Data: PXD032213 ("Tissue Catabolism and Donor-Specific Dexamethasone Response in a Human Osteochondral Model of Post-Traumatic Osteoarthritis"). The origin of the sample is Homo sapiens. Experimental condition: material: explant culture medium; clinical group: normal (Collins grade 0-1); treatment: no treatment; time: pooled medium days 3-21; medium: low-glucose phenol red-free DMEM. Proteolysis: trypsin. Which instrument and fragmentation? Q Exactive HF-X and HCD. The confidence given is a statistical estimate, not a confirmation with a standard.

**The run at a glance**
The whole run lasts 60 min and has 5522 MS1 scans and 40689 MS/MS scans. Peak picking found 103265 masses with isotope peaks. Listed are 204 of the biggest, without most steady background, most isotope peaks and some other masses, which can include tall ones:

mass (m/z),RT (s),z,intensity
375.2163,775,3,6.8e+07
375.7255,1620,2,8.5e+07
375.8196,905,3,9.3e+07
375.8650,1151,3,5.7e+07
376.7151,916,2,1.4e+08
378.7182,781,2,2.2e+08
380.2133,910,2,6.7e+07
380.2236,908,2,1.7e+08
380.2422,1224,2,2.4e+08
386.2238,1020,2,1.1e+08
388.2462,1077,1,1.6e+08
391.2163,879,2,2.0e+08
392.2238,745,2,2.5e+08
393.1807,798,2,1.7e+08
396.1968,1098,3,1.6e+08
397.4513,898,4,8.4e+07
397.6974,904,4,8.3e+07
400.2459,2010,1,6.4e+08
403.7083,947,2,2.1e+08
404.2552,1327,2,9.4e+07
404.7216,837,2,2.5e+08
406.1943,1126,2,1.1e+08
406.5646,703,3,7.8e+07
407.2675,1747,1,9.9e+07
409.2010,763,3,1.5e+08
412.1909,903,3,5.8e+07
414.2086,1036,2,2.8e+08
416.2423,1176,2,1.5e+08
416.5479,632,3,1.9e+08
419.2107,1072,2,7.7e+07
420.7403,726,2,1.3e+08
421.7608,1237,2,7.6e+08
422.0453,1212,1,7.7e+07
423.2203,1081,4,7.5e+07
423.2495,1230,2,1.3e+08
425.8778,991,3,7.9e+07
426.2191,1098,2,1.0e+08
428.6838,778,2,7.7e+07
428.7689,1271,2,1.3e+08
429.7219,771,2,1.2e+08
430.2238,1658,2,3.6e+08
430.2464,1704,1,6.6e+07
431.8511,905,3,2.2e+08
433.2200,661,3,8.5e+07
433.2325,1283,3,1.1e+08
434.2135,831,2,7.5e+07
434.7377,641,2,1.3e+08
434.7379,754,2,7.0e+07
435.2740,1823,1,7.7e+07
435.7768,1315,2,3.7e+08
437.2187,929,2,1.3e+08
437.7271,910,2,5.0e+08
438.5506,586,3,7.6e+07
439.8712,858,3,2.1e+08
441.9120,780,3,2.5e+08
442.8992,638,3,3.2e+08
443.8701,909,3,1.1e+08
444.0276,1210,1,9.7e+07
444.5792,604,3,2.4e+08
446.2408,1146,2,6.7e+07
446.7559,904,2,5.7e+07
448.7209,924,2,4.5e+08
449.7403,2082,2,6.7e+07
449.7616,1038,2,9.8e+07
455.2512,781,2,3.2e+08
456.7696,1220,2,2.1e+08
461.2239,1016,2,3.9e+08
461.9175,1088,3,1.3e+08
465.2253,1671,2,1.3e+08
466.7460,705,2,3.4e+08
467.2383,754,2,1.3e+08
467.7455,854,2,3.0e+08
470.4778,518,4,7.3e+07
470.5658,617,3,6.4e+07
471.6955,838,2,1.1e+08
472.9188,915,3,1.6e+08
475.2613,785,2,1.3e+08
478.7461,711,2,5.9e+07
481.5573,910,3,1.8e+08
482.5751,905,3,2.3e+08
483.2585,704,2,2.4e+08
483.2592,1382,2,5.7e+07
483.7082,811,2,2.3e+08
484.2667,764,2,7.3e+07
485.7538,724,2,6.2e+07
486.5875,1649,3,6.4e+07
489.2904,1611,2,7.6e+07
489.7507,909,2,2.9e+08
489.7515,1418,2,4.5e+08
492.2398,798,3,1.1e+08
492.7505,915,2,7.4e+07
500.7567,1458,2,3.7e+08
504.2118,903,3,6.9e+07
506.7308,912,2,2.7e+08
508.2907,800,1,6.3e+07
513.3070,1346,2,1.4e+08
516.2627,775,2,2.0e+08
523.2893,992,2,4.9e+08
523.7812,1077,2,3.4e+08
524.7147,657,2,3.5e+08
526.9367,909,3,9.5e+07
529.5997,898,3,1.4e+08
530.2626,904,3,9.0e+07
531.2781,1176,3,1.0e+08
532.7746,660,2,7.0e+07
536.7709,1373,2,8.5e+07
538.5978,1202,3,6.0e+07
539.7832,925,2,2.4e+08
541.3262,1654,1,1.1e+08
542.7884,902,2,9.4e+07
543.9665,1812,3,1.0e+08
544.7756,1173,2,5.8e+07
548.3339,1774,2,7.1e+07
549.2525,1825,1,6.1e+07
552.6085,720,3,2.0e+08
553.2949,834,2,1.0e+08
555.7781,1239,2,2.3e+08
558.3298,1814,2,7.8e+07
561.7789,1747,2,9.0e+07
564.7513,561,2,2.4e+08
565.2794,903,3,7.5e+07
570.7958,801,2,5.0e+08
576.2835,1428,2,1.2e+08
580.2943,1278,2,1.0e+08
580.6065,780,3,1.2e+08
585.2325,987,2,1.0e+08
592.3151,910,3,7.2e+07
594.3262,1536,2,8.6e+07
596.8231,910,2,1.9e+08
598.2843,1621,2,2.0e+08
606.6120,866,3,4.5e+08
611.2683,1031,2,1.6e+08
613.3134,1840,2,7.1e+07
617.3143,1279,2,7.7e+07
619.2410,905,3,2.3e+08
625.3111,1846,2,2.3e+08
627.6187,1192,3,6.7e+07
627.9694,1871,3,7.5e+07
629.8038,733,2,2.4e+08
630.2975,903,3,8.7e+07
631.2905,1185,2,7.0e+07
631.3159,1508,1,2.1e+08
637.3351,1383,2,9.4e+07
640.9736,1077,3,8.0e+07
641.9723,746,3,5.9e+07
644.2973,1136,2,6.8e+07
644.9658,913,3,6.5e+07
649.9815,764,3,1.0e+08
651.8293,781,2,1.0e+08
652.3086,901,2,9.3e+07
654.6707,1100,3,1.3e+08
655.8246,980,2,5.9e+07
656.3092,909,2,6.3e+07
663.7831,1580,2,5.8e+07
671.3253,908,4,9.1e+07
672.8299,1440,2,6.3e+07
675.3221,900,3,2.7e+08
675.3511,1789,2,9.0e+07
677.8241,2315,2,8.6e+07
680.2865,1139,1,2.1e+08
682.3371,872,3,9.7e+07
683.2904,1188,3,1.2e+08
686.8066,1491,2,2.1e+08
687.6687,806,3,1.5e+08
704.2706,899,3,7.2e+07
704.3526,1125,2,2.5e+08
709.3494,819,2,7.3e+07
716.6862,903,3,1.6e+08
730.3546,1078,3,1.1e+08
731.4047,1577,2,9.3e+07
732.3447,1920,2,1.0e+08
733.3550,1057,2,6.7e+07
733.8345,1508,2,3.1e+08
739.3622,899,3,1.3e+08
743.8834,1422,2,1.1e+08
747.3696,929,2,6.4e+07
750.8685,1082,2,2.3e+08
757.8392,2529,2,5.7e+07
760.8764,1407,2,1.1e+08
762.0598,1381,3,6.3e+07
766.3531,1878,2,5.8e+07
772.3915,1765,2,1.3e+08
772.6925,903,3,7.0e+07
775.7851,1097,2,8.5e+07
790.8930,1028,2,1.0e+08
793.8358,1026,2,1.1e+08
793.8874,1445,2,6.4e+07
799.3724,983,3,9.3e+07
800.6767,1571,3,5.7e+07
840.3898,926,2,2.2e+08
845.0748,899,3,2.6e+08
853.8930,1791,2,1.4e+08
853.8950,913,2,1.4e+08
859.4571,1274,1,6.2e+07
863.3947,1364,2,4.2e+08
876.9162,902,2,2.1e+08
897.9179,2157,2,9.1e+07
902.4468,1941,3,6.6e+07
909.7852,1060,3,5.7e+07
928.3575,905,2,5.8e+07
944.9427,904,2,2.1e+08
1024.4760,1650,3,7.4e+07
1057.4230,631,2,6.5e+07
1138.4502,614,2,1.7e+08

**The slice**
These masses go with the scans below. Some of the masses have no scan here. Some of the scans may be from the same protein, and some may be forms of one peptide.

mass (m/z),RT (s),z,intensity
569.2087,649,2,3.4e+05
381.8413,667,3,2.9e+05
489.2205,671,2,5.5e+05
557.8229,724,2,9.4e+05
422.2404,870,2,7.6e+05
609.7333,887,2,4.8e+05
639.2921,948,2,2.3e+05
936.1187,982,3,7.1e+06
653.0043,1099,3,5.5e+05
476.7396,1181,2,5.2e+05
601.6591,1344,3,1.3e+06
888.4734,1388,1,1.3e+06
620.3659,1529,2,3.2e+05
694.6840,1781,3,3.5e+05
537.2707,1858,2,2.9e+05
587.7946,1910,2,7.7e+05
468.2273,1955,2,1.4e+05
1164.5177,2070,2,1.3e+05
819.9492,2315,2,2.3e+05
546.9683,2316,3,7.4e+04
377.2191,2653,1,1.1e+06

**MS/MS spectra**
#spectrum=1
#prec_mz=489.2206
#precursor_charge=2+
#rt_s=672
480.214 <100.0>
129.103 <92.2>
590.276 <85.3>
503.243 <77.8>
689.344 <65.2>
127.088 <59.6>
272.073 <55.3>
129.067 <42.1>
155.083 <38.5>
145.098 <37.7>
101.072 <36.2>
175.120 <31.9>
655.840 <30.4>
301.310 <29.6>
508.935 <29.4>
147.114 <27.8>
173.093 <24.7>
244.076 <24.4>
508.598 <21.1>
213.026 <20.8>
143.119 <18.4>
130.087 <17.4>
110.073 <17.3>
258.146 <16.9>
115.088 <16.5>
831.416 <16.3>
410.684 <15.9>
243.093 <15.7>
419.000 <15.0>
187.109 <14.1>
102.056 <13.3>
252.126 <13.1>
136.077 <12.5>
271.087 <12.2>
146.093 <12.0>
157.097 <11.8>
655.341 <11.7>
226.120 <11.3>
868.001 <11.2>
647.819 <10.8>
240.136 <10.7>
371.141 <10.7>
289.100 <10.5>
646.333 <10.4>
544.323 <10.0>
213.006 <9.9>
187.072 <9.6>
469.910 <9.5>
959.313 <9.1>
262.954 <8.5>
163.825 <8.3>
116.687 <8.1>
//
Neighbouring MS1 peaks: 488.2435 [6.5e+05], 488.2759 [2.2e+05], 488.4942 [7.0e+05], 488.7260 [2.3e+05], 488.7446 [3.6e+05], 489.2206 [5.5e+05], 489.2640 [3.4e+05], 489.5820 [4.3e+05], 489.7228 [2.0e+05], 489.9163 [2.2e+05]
ID: QC(cam)VSPC(cam)AR
Assignment confidence: 0.95
Source protein: von Willebrand factor (VWF, P04275)
Annotation: 101.072 a(1) | 175.120 y(1) | 252.126 y(4) 2+ | 271.087 b(2)-H2O | 272.073 b(2)-NH3 | 289.100 b(2) | 371.141 b(3)-NH3 | 480.214 parent-H2O 2+ | 503.243 y(4) | 590.276 y(5) | 689.344 y(6)

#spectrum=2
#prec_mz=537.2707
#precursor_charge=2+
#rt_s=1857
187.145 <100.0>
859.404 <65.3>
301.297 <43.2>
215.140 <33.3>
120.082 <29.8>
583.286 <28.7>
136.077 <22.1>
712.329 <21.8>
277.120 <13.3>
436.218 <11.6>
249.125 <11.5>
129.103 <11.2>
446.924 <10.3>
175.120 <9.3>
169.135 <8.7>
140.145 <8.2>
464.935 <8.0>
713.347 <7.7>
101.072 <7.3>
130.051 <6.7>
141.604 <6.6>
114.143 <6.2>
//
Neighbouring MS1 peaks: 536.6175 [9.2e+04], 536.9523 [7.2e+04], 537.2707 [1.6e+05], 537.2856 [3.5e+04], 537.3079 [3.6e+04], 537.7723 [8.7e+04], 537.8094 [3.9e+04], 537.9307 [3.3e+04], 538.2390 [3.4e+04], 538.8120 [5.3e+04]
ID: TLFEFSSSR
Assignment confidence: 0.99
Source protein: Collagen alpha-3(V) chain (COL5A3, P25940)
Annotation: 120.082 Imm-F | 175.120 y(1) | 187.145 a(2) | 215.140 b(2) | 249.125 internal-FE-CO | 277.120 internal-FE | 436.218 y(4) | 583.286 y(5) | 712.329 y(6) | 859.404 y(7)

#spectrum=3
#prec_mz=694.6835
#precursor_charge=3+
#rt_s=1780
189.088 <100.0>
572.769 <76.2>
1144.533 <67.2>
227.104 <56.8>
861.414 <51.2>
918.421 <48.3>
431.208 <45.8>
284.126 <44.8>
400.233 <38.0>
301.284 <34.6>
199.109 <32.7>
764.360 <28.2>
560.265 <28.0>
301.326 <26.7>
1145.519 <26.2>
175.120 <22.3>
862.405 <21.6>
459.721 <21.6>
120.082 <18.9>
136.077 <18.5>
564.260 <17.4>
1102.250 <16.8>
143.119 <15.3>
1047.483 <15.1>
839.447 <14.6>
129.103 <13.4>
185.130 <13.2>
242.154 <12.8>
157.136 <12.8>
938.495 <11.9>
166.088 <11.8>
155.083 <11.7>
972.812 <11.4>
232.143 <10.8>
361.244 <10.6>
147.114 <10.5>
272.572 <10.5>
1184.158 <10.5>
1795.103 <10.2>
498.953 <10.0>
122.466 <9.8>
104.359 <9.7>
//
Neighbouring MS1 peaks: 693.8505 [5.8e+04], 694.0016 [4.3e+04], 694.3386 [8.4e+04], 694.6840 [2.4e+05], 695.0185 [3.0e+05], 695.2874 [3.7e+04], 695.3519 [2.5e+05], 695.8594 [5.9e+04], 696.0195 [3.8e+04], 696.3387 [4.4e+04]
ID: ALGVQGGQAGVPEGPGFC(cam)PQR
Assignment confidence: 0.99
Source protein: Collagen alpha-3(V) chain (COL5A3, P25940)
Annotation: 120.082 Imm-F | 155.083 internal-GP | 157.136 a(2) | 175.120 y(1) | 185.130 b(2) | 199.109 internal-PE-CO | 227.104 internal-PE | 242.154 b(3) | 284.126 internal-PEG | 400.233 y(3) | 431.208 y(7) 2+ | 459.721 y(8) 2+ | 560.265 y(4) | 564.260 y(10)-NH3 2+ | 572.769 y(10) 2+ | 764.360 y(6) | 839.447 b(10) | 861.414 y(7) | 862.405 y(17)-H2O 2+ | 918.421 y(8) | 938.495 b(11) | 1047.483 y(9) | 1144.533 y(10)

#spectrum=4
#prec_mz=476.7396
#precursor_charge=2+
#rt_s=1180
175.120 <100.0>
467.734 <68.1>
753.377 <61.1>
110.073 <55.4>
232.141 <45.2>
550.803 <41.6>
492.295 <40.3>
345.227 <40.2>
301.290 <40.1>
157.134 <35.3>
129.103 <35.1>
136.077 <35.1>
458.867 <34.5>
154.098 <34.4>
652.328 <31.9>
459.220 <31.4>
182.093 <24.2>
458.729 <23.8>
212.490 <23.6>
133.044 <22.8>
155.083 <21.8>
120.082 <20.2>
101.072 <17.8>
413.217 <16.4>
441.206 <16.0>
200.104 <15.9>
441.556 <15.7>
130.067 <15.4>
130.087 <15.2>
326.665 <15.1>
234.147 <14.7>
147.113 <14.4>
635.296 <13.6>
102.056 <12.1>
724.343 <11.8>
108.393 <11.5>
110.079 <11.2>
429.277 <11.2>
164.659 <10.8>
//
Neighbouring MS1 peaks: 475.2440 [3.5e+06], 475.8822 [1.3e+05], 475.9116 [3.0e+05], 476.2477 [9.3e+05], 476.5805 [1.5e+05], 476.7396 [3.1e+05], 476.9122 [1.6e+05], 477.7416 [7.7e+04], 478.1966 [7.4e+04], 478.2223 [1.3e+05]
ID: QATC(cam)FLGR
Assignment confidence: 0.99
Source protein: Follistatin-related protein 3 (FSTL3, O95633)
Annotation: 101.072 a(1) | 120.082 Imm-F | 133.044 Imm-C(cam) | 175.120 y(1) | 182.093 b(2)-H2O | 200.104 b(2) | 232.141 y(2) | 326.665 y(5) 2+ | 345.227 y(3) | 467.734 parent-H2O 2+ | 492.295 y(4) | 635.296 y(5)-NH3 | 652.328 y(5) | 753.377 y(6)

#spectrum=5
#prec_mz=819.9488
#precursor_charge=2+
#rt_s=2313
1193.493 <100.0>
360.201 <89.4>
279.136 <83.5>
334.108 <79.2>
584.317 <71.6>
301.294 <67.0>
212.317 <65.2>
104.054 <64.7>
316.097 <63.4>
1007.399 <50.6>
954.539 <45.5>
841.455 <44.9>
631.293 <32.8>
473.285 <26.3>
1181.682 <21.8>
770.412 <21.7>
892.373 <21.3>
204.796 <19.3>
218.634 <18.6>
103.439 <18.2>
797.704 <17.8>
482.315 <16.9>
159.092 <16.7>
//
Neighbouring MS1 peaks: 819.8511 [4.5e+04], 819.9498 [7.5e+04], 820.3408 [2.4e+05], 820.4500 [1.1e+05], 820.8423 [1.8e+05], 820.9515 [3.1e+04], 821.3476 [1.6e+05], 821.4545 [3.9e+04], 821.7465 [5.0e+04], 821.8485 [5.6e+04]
ID: ALDASNLLASVPSPQR
Assignment confidence: 0.90
Source protein: Chondroitin sulfate proteoglycan 4 (CSPG4, Q6UVK1)
Annotation: 584.317 y(5) | 770.412 y(7) | 841.455 y(8) | 954.539 y(9)

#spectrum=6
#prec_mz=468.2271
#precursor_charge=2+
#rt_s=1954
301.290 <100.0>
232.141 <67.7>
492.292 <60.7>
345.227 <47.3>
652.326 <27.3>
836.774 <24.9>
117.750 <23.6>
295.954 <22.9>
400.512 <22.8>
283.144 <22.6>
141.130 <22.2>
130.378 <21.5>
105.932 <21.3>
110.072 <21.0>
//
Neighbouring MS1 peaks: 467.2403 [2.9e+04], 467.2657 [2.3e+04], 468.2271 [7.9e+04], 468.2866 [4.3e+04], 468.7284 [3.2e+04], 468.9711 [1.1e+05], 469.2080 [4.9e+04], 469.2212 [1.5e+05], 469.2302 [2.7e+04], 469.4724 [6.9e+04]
Against scan 4, the neutral mass is about 17.02 Da lighter. Shared peaks include scan 4's y(2), y(3), y(4) and y(5).
ID: (pyro)-QATC(cam)FLGR
Assignment confidence: 0.99
Source protein: Follistatin-related protein 3 (FSTL3, O95633)
Annotation: 232.141 y(2) | 345.227 y(3) | 492.292 y(4) | 652.326 y(5)

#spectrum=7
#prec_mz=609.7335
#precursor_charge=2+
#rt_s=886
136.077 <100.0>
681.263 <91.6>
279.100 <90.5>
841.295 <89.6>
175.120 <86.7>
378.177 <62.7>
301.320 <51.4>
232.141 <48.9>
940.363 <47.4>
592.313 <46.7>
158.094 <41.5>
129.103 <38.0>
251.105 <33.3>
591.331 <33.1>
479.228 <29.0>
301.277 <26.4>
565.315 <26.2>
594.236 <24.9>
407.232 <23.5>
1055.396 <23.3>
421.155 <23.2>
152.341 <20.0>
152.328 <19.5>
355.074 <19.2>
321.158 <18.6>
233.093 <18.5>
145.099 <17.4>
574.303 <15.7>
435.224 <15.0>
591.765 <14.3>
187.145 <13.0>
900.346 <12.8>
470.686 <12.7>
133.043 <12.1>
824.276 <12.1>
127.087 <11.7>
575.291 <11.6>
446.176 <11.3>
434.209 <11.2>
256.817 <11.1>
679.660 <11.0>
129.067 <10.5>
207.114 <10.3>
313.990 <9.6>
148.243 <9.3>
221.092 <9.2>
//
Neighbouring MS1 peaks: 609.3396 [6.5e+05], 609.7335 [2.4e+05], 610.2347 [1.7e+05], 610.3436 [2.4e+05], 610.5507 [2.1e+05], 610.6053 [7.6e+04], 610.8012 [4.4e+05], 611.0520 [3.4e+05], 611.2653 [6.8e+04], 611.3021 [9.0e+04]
ID: YDVC(cam)SC(cam)SDGR
Assignment confidence: 0.99
Source protein: von Willebrand factor (VWF, P04275)
Annotation: 133.043 Imm-C(cam) | 136.077 Imm-Y | 158.094 y(1)-NH3 | 175.120 y(1) | 232.141 y(2) | 251.105 a(2) | 279.100 b(2) | 421.155 y(7) 2+ | 434.209 y(4) | 470.686 y(8) 2+ | 594.236 y(5) | 681.263 y(6) | 824.276 y(7)-NH3 | 841.295 y(7) | 940.363 y(8) | 1055.396 y(9)

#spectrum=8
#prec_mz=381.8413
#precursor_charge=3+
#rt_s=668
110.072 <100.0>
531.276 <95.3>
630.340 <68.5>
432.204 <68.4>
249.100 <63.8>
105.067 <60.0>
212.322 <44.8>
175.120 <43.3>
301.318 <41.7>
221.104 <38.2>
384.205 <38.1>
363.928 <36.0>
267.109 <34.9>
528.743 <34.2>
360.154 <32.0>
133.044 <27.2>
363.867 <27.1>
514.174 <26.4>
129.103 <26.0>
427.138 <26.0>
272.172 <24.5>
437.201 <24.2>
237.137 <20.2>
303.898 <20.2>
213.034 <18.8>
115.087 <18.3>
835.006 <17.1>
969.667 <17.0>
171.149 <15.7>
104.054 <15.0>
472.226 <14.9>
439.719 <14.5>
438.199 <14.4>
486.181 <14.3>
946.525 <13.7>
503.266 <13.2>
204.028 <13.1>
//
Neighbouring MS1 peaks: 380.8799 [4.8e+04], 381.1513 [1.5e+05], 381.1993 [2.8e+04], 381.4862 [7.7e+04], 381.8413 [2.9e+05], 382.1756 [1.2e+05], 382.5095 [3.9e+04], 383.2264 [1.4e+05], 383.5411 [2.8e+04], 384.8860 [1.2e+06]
ID: SC(cam)EHVVC(cam)PR
Assignment confidence: 0.99
Source protein: Follistatin-related protein 3 (FSTL3, O95633)
Annotation: 110.072 Imm-H | 133.044 Imm-C(cam) | 175.120 y(1) | 237.137 internal-HV | 249.100 internal-EH-H2O | 267.109 internal-EH | 272.172 y(2) | 384.205 y(6) 2+ | 432.204 y(3) | 439.719 y(7)-H2O 2+ | 486.181 a(4) | 514.174 b(4) | 528.743 y(8) 2+ | 531.276 y(4) | 630.340 y(5)

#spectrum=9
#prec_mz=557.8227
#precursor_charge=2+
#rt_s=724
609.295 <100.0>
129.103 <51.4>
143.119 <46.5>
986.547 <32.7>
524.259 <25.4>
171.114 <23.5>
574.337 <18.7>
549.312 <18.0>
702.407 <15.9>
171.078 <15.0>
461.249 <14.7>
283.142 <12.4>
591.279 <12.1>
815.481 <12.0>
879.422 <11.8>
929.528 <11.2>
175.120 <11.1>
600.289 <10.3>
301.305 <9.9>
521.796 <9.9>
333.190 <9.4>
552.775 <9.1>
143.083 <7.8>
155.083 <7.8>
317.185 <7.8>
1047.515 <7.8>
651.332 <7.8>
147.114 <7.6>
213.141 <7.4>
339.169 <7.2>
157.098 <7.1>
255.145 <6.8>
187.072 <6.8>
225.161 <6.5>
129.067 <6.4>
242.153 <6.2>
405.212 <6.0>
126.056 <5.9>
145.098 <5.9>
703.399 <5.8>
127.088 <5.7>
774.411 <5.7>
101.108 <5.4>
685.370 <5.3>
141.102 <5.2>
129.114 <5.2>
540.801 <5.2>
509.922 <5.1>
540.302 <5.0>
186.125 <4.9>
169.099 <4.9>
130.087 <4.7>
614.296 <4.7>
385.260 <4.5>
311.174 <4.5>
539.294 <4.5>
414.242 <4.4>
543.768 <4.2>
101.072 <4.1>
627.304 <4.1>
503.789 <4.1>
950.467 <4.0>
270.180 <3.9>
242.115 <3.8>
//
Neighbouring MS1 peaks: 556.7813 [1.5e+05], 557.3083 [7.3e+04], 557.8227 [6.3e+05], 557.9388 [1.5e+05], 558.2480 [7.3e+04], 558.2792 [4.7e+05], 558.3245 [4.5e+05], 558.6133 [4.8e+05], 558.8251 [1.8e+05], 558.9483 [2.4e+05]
ID: KGNLQLQGTR
Assignment confidence: 0.99
Source protein: Chondroitin sulfate proteoglycan 4 (CSPG4, Q6UVK1)
Annotation: 101.072 Imm-Q | 101.108 a(1) | 129.114 Imm-R | 169.099 b(2)-NH3 | 175.120 y(1) | 186.125 b(2) | 283.142 b(3)-NH3 | 333.190 y(3) | 461.249 y(4) | 549.312 parent-NH3 2+ | 574.337 y(5) | 685.370 y(6)-NH3 | 815.481 y(7) | 929.528 y(8) | 986.547 y(9)

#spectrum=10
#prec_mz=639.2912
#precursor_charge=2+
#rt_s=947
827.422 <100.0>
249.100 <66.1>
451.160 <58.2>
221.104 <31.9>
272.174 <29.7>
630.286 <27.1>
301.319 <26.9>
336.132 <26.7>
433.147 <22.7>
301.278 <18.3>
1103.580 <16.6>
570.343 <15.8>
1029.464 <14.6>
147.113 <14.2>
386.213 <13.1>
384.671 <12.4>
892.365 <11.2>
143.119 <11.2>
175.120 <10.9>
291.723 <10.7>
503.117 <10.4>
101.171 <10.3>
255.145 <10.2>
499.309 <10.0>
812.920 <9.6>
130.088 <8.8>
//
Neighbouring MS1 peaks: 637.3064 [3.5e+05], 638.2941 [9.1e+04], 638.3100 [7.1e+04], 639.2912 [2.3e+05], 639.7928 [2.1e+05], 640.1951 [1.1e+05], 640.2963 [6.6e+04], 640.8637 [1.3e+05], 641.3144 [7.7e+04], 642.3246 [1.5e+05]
ID: (pyro)-QHSDPC(cam)ALNPR
Assignment confidence: 0.99
Source protein: von Willebrand factor (VWF, P04275)
Annotation: 175.120 y(1) | 221.104 a(2) | 249.100 b(2) | 255.145 y(2)-NH3 | 272.174 y(2) | 336.132 b(3) | 386.213 y(3) | 433.147 b(4)-H2O | 451.160 b(4) | 570.343 y(5) | 630.286 parent-H2O 2+ | 827.422 y(7) | 892.365 b(8)

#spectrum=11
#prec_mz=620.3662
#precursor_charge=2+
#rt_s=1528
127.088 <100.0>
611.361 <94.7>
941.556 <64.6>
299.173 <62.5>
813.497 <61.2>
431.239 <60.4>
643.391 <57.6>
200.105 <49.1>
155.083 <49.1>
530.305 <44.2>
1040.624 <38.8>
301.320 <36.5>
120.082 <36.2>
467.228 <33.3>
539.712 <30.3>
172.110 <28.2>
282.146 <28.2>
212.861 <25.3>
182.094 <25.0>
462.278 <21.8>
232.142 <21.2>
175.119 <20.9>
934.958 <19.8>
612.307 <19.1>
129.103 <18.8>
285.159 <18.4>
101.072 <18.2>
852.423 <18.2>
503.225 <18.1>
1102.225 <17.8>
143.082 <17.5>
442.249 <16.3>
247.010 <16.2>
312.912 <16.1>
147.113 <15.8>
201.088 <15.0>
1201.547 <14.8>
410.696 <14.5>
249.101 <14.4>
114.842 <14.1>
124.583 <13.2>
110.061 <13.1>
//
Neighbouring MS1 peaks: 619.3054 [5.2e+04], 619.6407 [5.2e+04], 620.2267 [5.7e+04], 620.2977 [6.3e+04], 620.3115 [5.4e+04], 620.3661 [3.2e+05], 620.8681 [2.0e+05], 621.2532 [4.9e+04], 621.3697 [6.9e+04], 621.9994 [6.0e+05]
ID: QAVQGLLVAQGR
Assignment confidence: 0.99
Source protein: Angiotensinogen (AGT, P01019)
Annotation: 101.072 a(1) | 172.110 a(2) | 175.119 y(1) | 182.094 b(2)-H2O | 200.105 b(2) | 232.142 y(2) | 282.146 b(3)-NH3 | 285.159 internal-VQG | 299.173 b(3) | 431.239 y(4) | 467.228 b(5)-NH3 | 530.305 y(5) | 611.361 parent-H2O 2+ | 643.391 y(6) | 813.497 y(8) | 941.556 y(9) | 1040.624 y(10)

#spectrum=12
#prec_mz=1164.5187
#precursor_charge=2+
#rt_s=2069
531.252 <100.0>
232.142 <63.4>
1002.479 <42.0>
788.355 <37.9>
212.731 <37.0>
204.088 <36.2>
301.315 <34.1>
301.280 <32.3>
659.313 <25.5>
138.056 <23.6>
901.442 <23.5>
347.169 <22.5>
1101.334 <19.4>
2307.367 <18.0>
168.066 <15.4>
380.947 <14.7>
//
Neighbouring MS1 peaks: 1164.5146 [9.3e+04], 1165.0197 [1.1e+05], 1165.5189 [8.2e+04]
ID: STDGDSGSEDLVYTIEQPSN(deam)GR
Assignment confidence: 0.90
Source protein: Chondroitin sulfate proteoglycan 4 (CSPG4, Q6UVK1)
Annotation: 232.142 y(2) | 347.169 y(3) | 531.252 y(5) | 659.313 y(6) | 788.355 y(7) | 901.442 y(8) | 1002.479 y(9)

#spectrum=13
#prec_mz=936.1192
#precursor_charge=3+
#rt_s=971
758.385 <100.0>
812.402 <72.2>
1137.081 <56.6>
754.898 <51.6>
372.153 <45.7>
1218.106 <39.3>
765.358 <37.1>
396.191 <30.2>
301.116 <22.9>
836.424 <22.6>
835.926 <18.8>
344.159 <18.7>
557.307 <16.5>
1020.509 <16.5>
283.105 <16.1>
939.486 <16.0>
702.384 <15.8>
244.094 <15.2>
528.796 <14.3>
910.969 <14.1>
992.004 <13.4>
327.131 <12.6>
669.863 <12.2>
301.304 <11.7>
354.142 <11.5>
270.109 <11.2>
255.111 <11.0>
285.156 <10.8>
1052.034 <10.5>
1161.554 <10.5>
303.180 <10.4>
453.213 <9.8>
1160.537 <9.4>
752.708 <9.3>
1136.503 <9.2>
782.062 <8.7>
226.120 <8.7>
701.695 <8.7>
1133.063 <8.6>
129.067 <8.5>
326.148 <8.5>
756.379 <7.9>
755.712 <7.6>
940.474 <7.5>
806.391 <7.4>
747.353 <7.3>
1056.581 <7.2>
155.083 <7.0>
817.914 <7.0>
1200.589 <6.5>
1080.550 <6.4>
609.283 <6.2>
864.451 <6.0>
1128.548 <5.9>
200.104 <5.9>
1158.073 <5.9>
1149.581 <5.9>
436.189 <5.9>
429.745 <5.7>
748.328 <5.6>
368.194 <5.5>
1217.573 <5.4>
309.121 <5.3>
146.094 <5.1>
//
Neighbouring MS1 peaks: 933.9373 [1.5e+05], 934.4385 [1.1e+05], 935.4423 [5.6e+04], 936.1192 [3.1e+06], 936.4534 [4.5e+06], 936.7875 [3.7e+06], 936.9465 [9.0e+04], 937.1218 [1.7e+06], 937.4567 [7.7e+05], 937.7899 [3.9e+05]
ID: STHTDGGGSSPAGEQEPSQHRTGAAVQR as its M+1 isotope
Assignment confidence: 0.55
Source protein: Papilin (PAPLN, O95428), if the peptide is right
Annotation: 303.180 y(2) | 326.148 b(3) | 429.745 y(8) 2+ | 702.384 y(7)

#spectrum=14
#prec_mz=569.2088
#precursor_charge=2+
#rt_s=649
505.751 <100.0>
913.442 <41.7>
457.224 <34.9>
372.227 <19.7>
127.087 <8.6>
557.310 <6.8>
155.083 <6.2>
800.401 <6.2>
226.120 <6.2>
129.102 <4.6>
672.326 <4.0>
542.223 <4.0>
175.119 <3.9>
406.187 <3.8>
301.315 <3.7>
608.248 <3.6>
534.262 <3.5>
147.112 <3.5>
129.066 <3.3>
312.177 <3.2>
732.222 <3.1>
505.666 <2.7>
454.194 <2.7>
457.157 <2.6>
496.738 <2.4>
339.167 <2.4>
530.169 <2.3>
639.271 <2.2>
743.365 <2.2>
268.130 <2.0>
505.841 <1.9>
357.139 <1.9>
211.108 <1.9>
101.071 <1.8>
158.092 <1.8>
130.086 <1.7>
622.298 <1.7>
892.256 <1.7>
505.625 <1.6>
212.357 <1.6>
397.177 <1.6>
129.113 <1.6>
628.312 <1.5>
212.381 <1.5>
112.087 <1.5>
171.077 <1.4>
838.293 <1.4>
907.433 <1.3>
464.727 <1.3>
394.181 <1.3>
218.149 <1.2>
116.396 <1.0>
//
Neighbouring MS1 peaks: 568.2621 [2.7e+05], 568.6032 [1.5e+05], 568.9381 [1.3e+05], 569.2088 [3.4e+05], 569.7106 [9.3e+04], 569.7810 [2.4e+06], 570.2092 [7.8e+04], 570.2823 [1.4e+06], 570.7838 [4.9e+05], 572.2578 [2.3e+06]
ID: C(pyrocam)RDDSDC(cam)AR
Assignment confidence: 0.40
Source protein: Disintegrin and metalloproteinase domain-containing protein 10 (ADAM10, O14672), if the peptide is right
Annotation: 112.087 Imm-R-NH3 | 129.113 Imm-R | 158.092 y(1)-NH3 | 175.119 y(1) | 406.187 y(3) | 530.169 b(4) | 608.248 y(5) | 732.222 b(6) | 838.293 y(7) | 892.256 b(7)

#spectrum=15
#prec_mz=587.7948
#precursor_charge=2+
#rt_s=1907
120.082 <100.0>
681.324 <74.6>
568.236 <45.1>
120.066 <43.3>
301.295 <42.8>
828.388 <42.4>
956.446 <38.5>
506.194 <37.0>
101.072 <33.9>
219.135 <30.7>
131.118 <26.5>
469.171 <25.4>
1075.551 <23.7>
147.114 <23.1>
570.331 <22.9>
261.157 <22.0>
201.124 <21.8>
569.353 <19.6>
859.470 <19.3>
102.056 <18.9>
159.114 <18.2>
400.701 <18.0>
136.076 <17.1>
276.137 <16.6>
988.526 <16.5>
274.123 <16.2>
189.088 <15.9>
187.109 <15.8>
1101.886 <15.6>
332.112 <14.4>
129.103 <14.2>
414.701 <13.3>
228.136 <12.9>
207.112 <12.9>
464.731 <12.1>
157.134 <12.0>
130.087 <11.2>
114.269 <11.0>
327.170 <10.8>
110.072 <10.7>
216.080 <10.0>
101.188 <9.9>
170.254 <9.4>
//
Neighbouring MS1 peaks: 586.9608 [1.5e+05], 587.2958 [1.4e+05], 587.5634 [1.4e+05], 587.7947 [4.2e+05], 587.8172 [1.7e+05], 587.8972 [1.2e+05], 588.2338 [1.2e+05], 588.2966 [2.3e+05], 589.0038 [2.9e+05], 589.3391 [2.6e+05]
ID: SEHDVLFQVT
Assignment confidence: 0.99
Source protein: Chondroitin sulfate proteoglycan 4 (CSPG4, Q6UVK1)
Annotation: 101.072 Imm-Q | 102.056 y(1)-H2O | 110.072 Imm-H | 120.066 y(1) | 120.082 Imm-F | 189.088 a(2) | 201.124 y(2)-H2O | 219.135 y(2) | 228.136 internal-QV | 276.137 internal-FQ | 414.701 b(7) 2+ | 469.171 b(4) | 568.236 b(5) | 681.324 b(6) | 828.388 b(7) | 956.446 b(8)

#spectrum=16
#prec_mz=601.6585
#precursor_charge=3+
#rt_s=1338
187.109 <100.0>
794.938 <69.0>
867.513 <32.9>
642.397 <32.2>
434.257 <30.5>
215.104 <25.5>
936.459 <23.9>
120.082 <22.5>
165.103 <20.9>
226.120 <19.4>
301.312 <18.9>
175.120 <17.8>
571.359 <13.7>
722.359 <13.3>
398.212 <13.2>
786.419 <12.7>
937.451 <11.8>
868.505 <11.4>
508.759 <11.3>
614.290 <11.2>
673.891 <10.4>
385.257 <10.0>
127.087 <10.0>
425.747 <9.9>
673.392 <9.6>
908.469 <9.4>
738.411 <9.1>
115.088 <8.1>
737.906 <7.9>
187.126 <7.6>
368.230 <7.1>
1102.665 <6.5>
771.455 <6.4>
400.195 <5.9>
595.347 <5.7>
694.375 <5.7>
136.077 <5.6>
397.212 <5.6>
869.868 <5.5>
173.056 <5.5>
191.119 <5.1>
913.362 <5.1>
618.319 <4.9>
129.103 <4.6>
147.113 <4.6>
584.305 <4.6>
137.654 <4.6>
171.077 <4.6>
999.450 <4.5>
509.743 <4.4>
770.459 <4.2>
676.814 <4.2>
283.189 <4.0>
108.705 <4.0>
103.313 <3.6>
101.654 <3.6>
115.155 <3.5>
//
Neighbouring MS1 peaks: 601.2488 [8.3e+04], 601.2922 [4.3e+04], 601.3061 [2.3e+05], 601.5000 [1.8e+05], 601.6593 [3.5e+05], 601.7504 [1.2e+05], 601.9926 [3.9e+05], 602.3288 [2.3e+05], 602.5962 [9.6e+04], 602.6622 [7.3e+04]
ID: DVNERPPQPQASVPLR
Assignment confidence: 0.99
Source protein: Chondroitin sulfate proteoglycan 4 (CSPG4, Q6UVK1)
Annotation: 175.120 y(1) | 187.109 a(2) | 215.104 b(2) | 226.120 internal-PQ | 368.230 y(3)-NH3 | 385.257 y(3) | 400.195 internal-NER | 425.747 y(8)-NH3 2+ | 434.257 y(8) 2+ | 571.359 y(5) | 595.347 y(11) 2+ | 614.290 b(5) | 642.397 y(6) | 673.392 y(12) 2+ | 673.891 y(12) 2+ iso1 | 737.906 y(13) 2+ | 738.411 y(13) 2+ iso1 | 770.459 y(7) | 786.419 y(14)-NH3 2+ | 794.938 y(14) 2+ | 867.513 y(8) | 908.469 a(8) | 936.459 b(8)

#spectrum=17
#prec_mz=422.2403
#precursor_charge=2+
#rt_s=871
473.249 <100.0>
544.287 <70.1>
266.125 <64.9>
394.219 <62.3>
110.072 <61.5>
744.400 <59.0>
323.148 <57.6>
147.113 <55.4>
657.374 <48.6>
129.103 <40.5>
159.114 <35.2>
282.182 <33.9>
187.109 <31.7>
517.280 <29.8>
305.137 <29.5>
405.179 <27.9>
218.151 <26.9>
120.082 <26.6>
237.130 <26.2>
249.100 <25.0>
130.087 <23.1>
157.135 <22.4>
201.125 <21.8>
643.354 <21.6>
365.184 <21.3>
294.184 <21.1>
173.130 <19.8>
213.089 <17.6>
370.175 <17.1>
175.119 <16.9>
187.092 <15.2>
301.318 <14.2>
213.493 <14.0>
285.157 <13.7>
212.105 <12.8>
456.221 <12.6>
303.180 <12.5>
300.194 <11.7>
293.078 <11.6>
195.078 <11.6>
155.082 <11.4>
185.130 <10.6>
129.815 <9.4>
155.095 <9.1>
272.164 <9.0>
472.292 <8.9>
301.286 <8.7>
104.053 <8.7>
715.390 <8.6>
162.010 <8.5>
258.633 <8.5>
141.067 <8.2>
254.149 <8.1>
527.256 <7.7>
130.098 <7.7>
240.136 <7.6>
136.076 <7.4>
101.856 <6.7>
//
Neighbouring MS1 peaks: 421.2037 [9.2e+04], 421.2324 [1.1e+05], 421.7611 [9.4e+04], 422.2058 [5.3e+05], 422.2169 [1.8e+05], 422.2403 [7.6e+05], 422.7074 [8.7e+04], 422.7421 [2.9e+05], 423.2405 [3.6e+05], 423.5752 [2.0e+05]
ID: VSLAPNSR
Assignment confidence: 0.95
Source protein: Semaphorin-7A (SEMA7A, O75326)
Annotation: 159.114 a(2) | 175.119 y(1) | 187.109 b(2) | 237.130 y(4) 2+ | 254.149 internal-SLA-H2O | 272.164 internal-SLA | 282.182 b(3)-H2O | 300.194 b(3) | 370.175 internal-APNS | 456.221 y(4)-NH3 | 473.249 y(4) | 527.256 y(5)-NH3 | 544.287 y(5) | 657.374 y(6) | 744.400 y(7)

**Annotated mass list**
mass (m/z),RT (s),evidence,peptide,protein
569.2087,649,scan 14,C(pyrocam)RDDSDC(cam)AR (only a guess),"ADAM10, if the peptide is right"
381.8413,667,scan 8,SC(cam)EHVVC(cam)PR,FSTL3
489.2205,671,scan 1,QC(cam)VSPC(cam)AR,VWF
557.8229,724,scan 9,KGNLQLQGTR,CSPG4
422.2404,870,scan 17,VSLAPNSR,SEMA7A
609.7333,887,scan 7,YDVC(cam)SC(cam)SDGR,VWF
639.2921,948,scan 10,(pyro)-QHSDPC(cam)ALNPR,VWF
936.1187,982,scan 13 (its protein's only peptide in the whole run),STHTDGGGSSPAGEQEPSQHRTGAAVQR as its M+1 isotope (uncertain),"PAPLN, if the peptide is right (rests on one peptide)"
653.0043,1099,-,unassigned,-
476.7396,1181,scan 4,QATC(cam)FLGR,FSTL3
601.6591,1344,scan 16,DVNERPPQPQASVPLR,CSPG4
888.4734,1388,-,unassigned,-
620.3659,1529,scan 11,QAVQGLLVAQGR,AGT
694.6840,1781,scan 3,ALGVQGGQAGVPEGPGFC(cam)PQR,COL5A3
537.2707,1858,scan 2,TLFEFSSSR,COL5A3
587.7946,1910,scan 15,SEHDVLFQVT,CSPG4
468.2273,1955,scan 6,(pyro)-QATC(cam)FLGR,FSTL3
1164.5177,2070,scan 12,STDGDSGSEDLVYTIEQPSN(deam)GR,CSPG4
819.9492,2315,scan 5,ALDASNLLASVPSPQR,CSPG4
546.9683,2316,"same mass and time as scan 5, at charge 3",ALDASNLLASVPSPQR,CSPG4
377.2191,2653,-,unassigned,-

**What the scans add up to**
- Scans 1, 7 and 10: 3 peptides of von Willebrand factor (VWF, P04275). These scans cover residues 303-310, 565-575 and 610-619 of its 2813 residues.
- Scans 2 and 3: 2 peptides of Collagen alpha-3(V) chain (COL5A3, P25940). These scans cover residues 37-57 and 1705-1713 of its 1745 residues.
- Scans 4, 6 and 8: 2 peptides of Follistatin-related protein 3 (FSTL3, O95633). These scans cover residues 170-178 and 226-233 of its 263 residues.
- Scans 5, 9, 12, 15 and 16: 5 peptides of Chondroitin sulfate proteoglycan 4 (CSPG4, Q6UVK1). These scans cover residues 831-840, 1499-1520, 1727-1752 and 1827-1842 of its 2322 residues.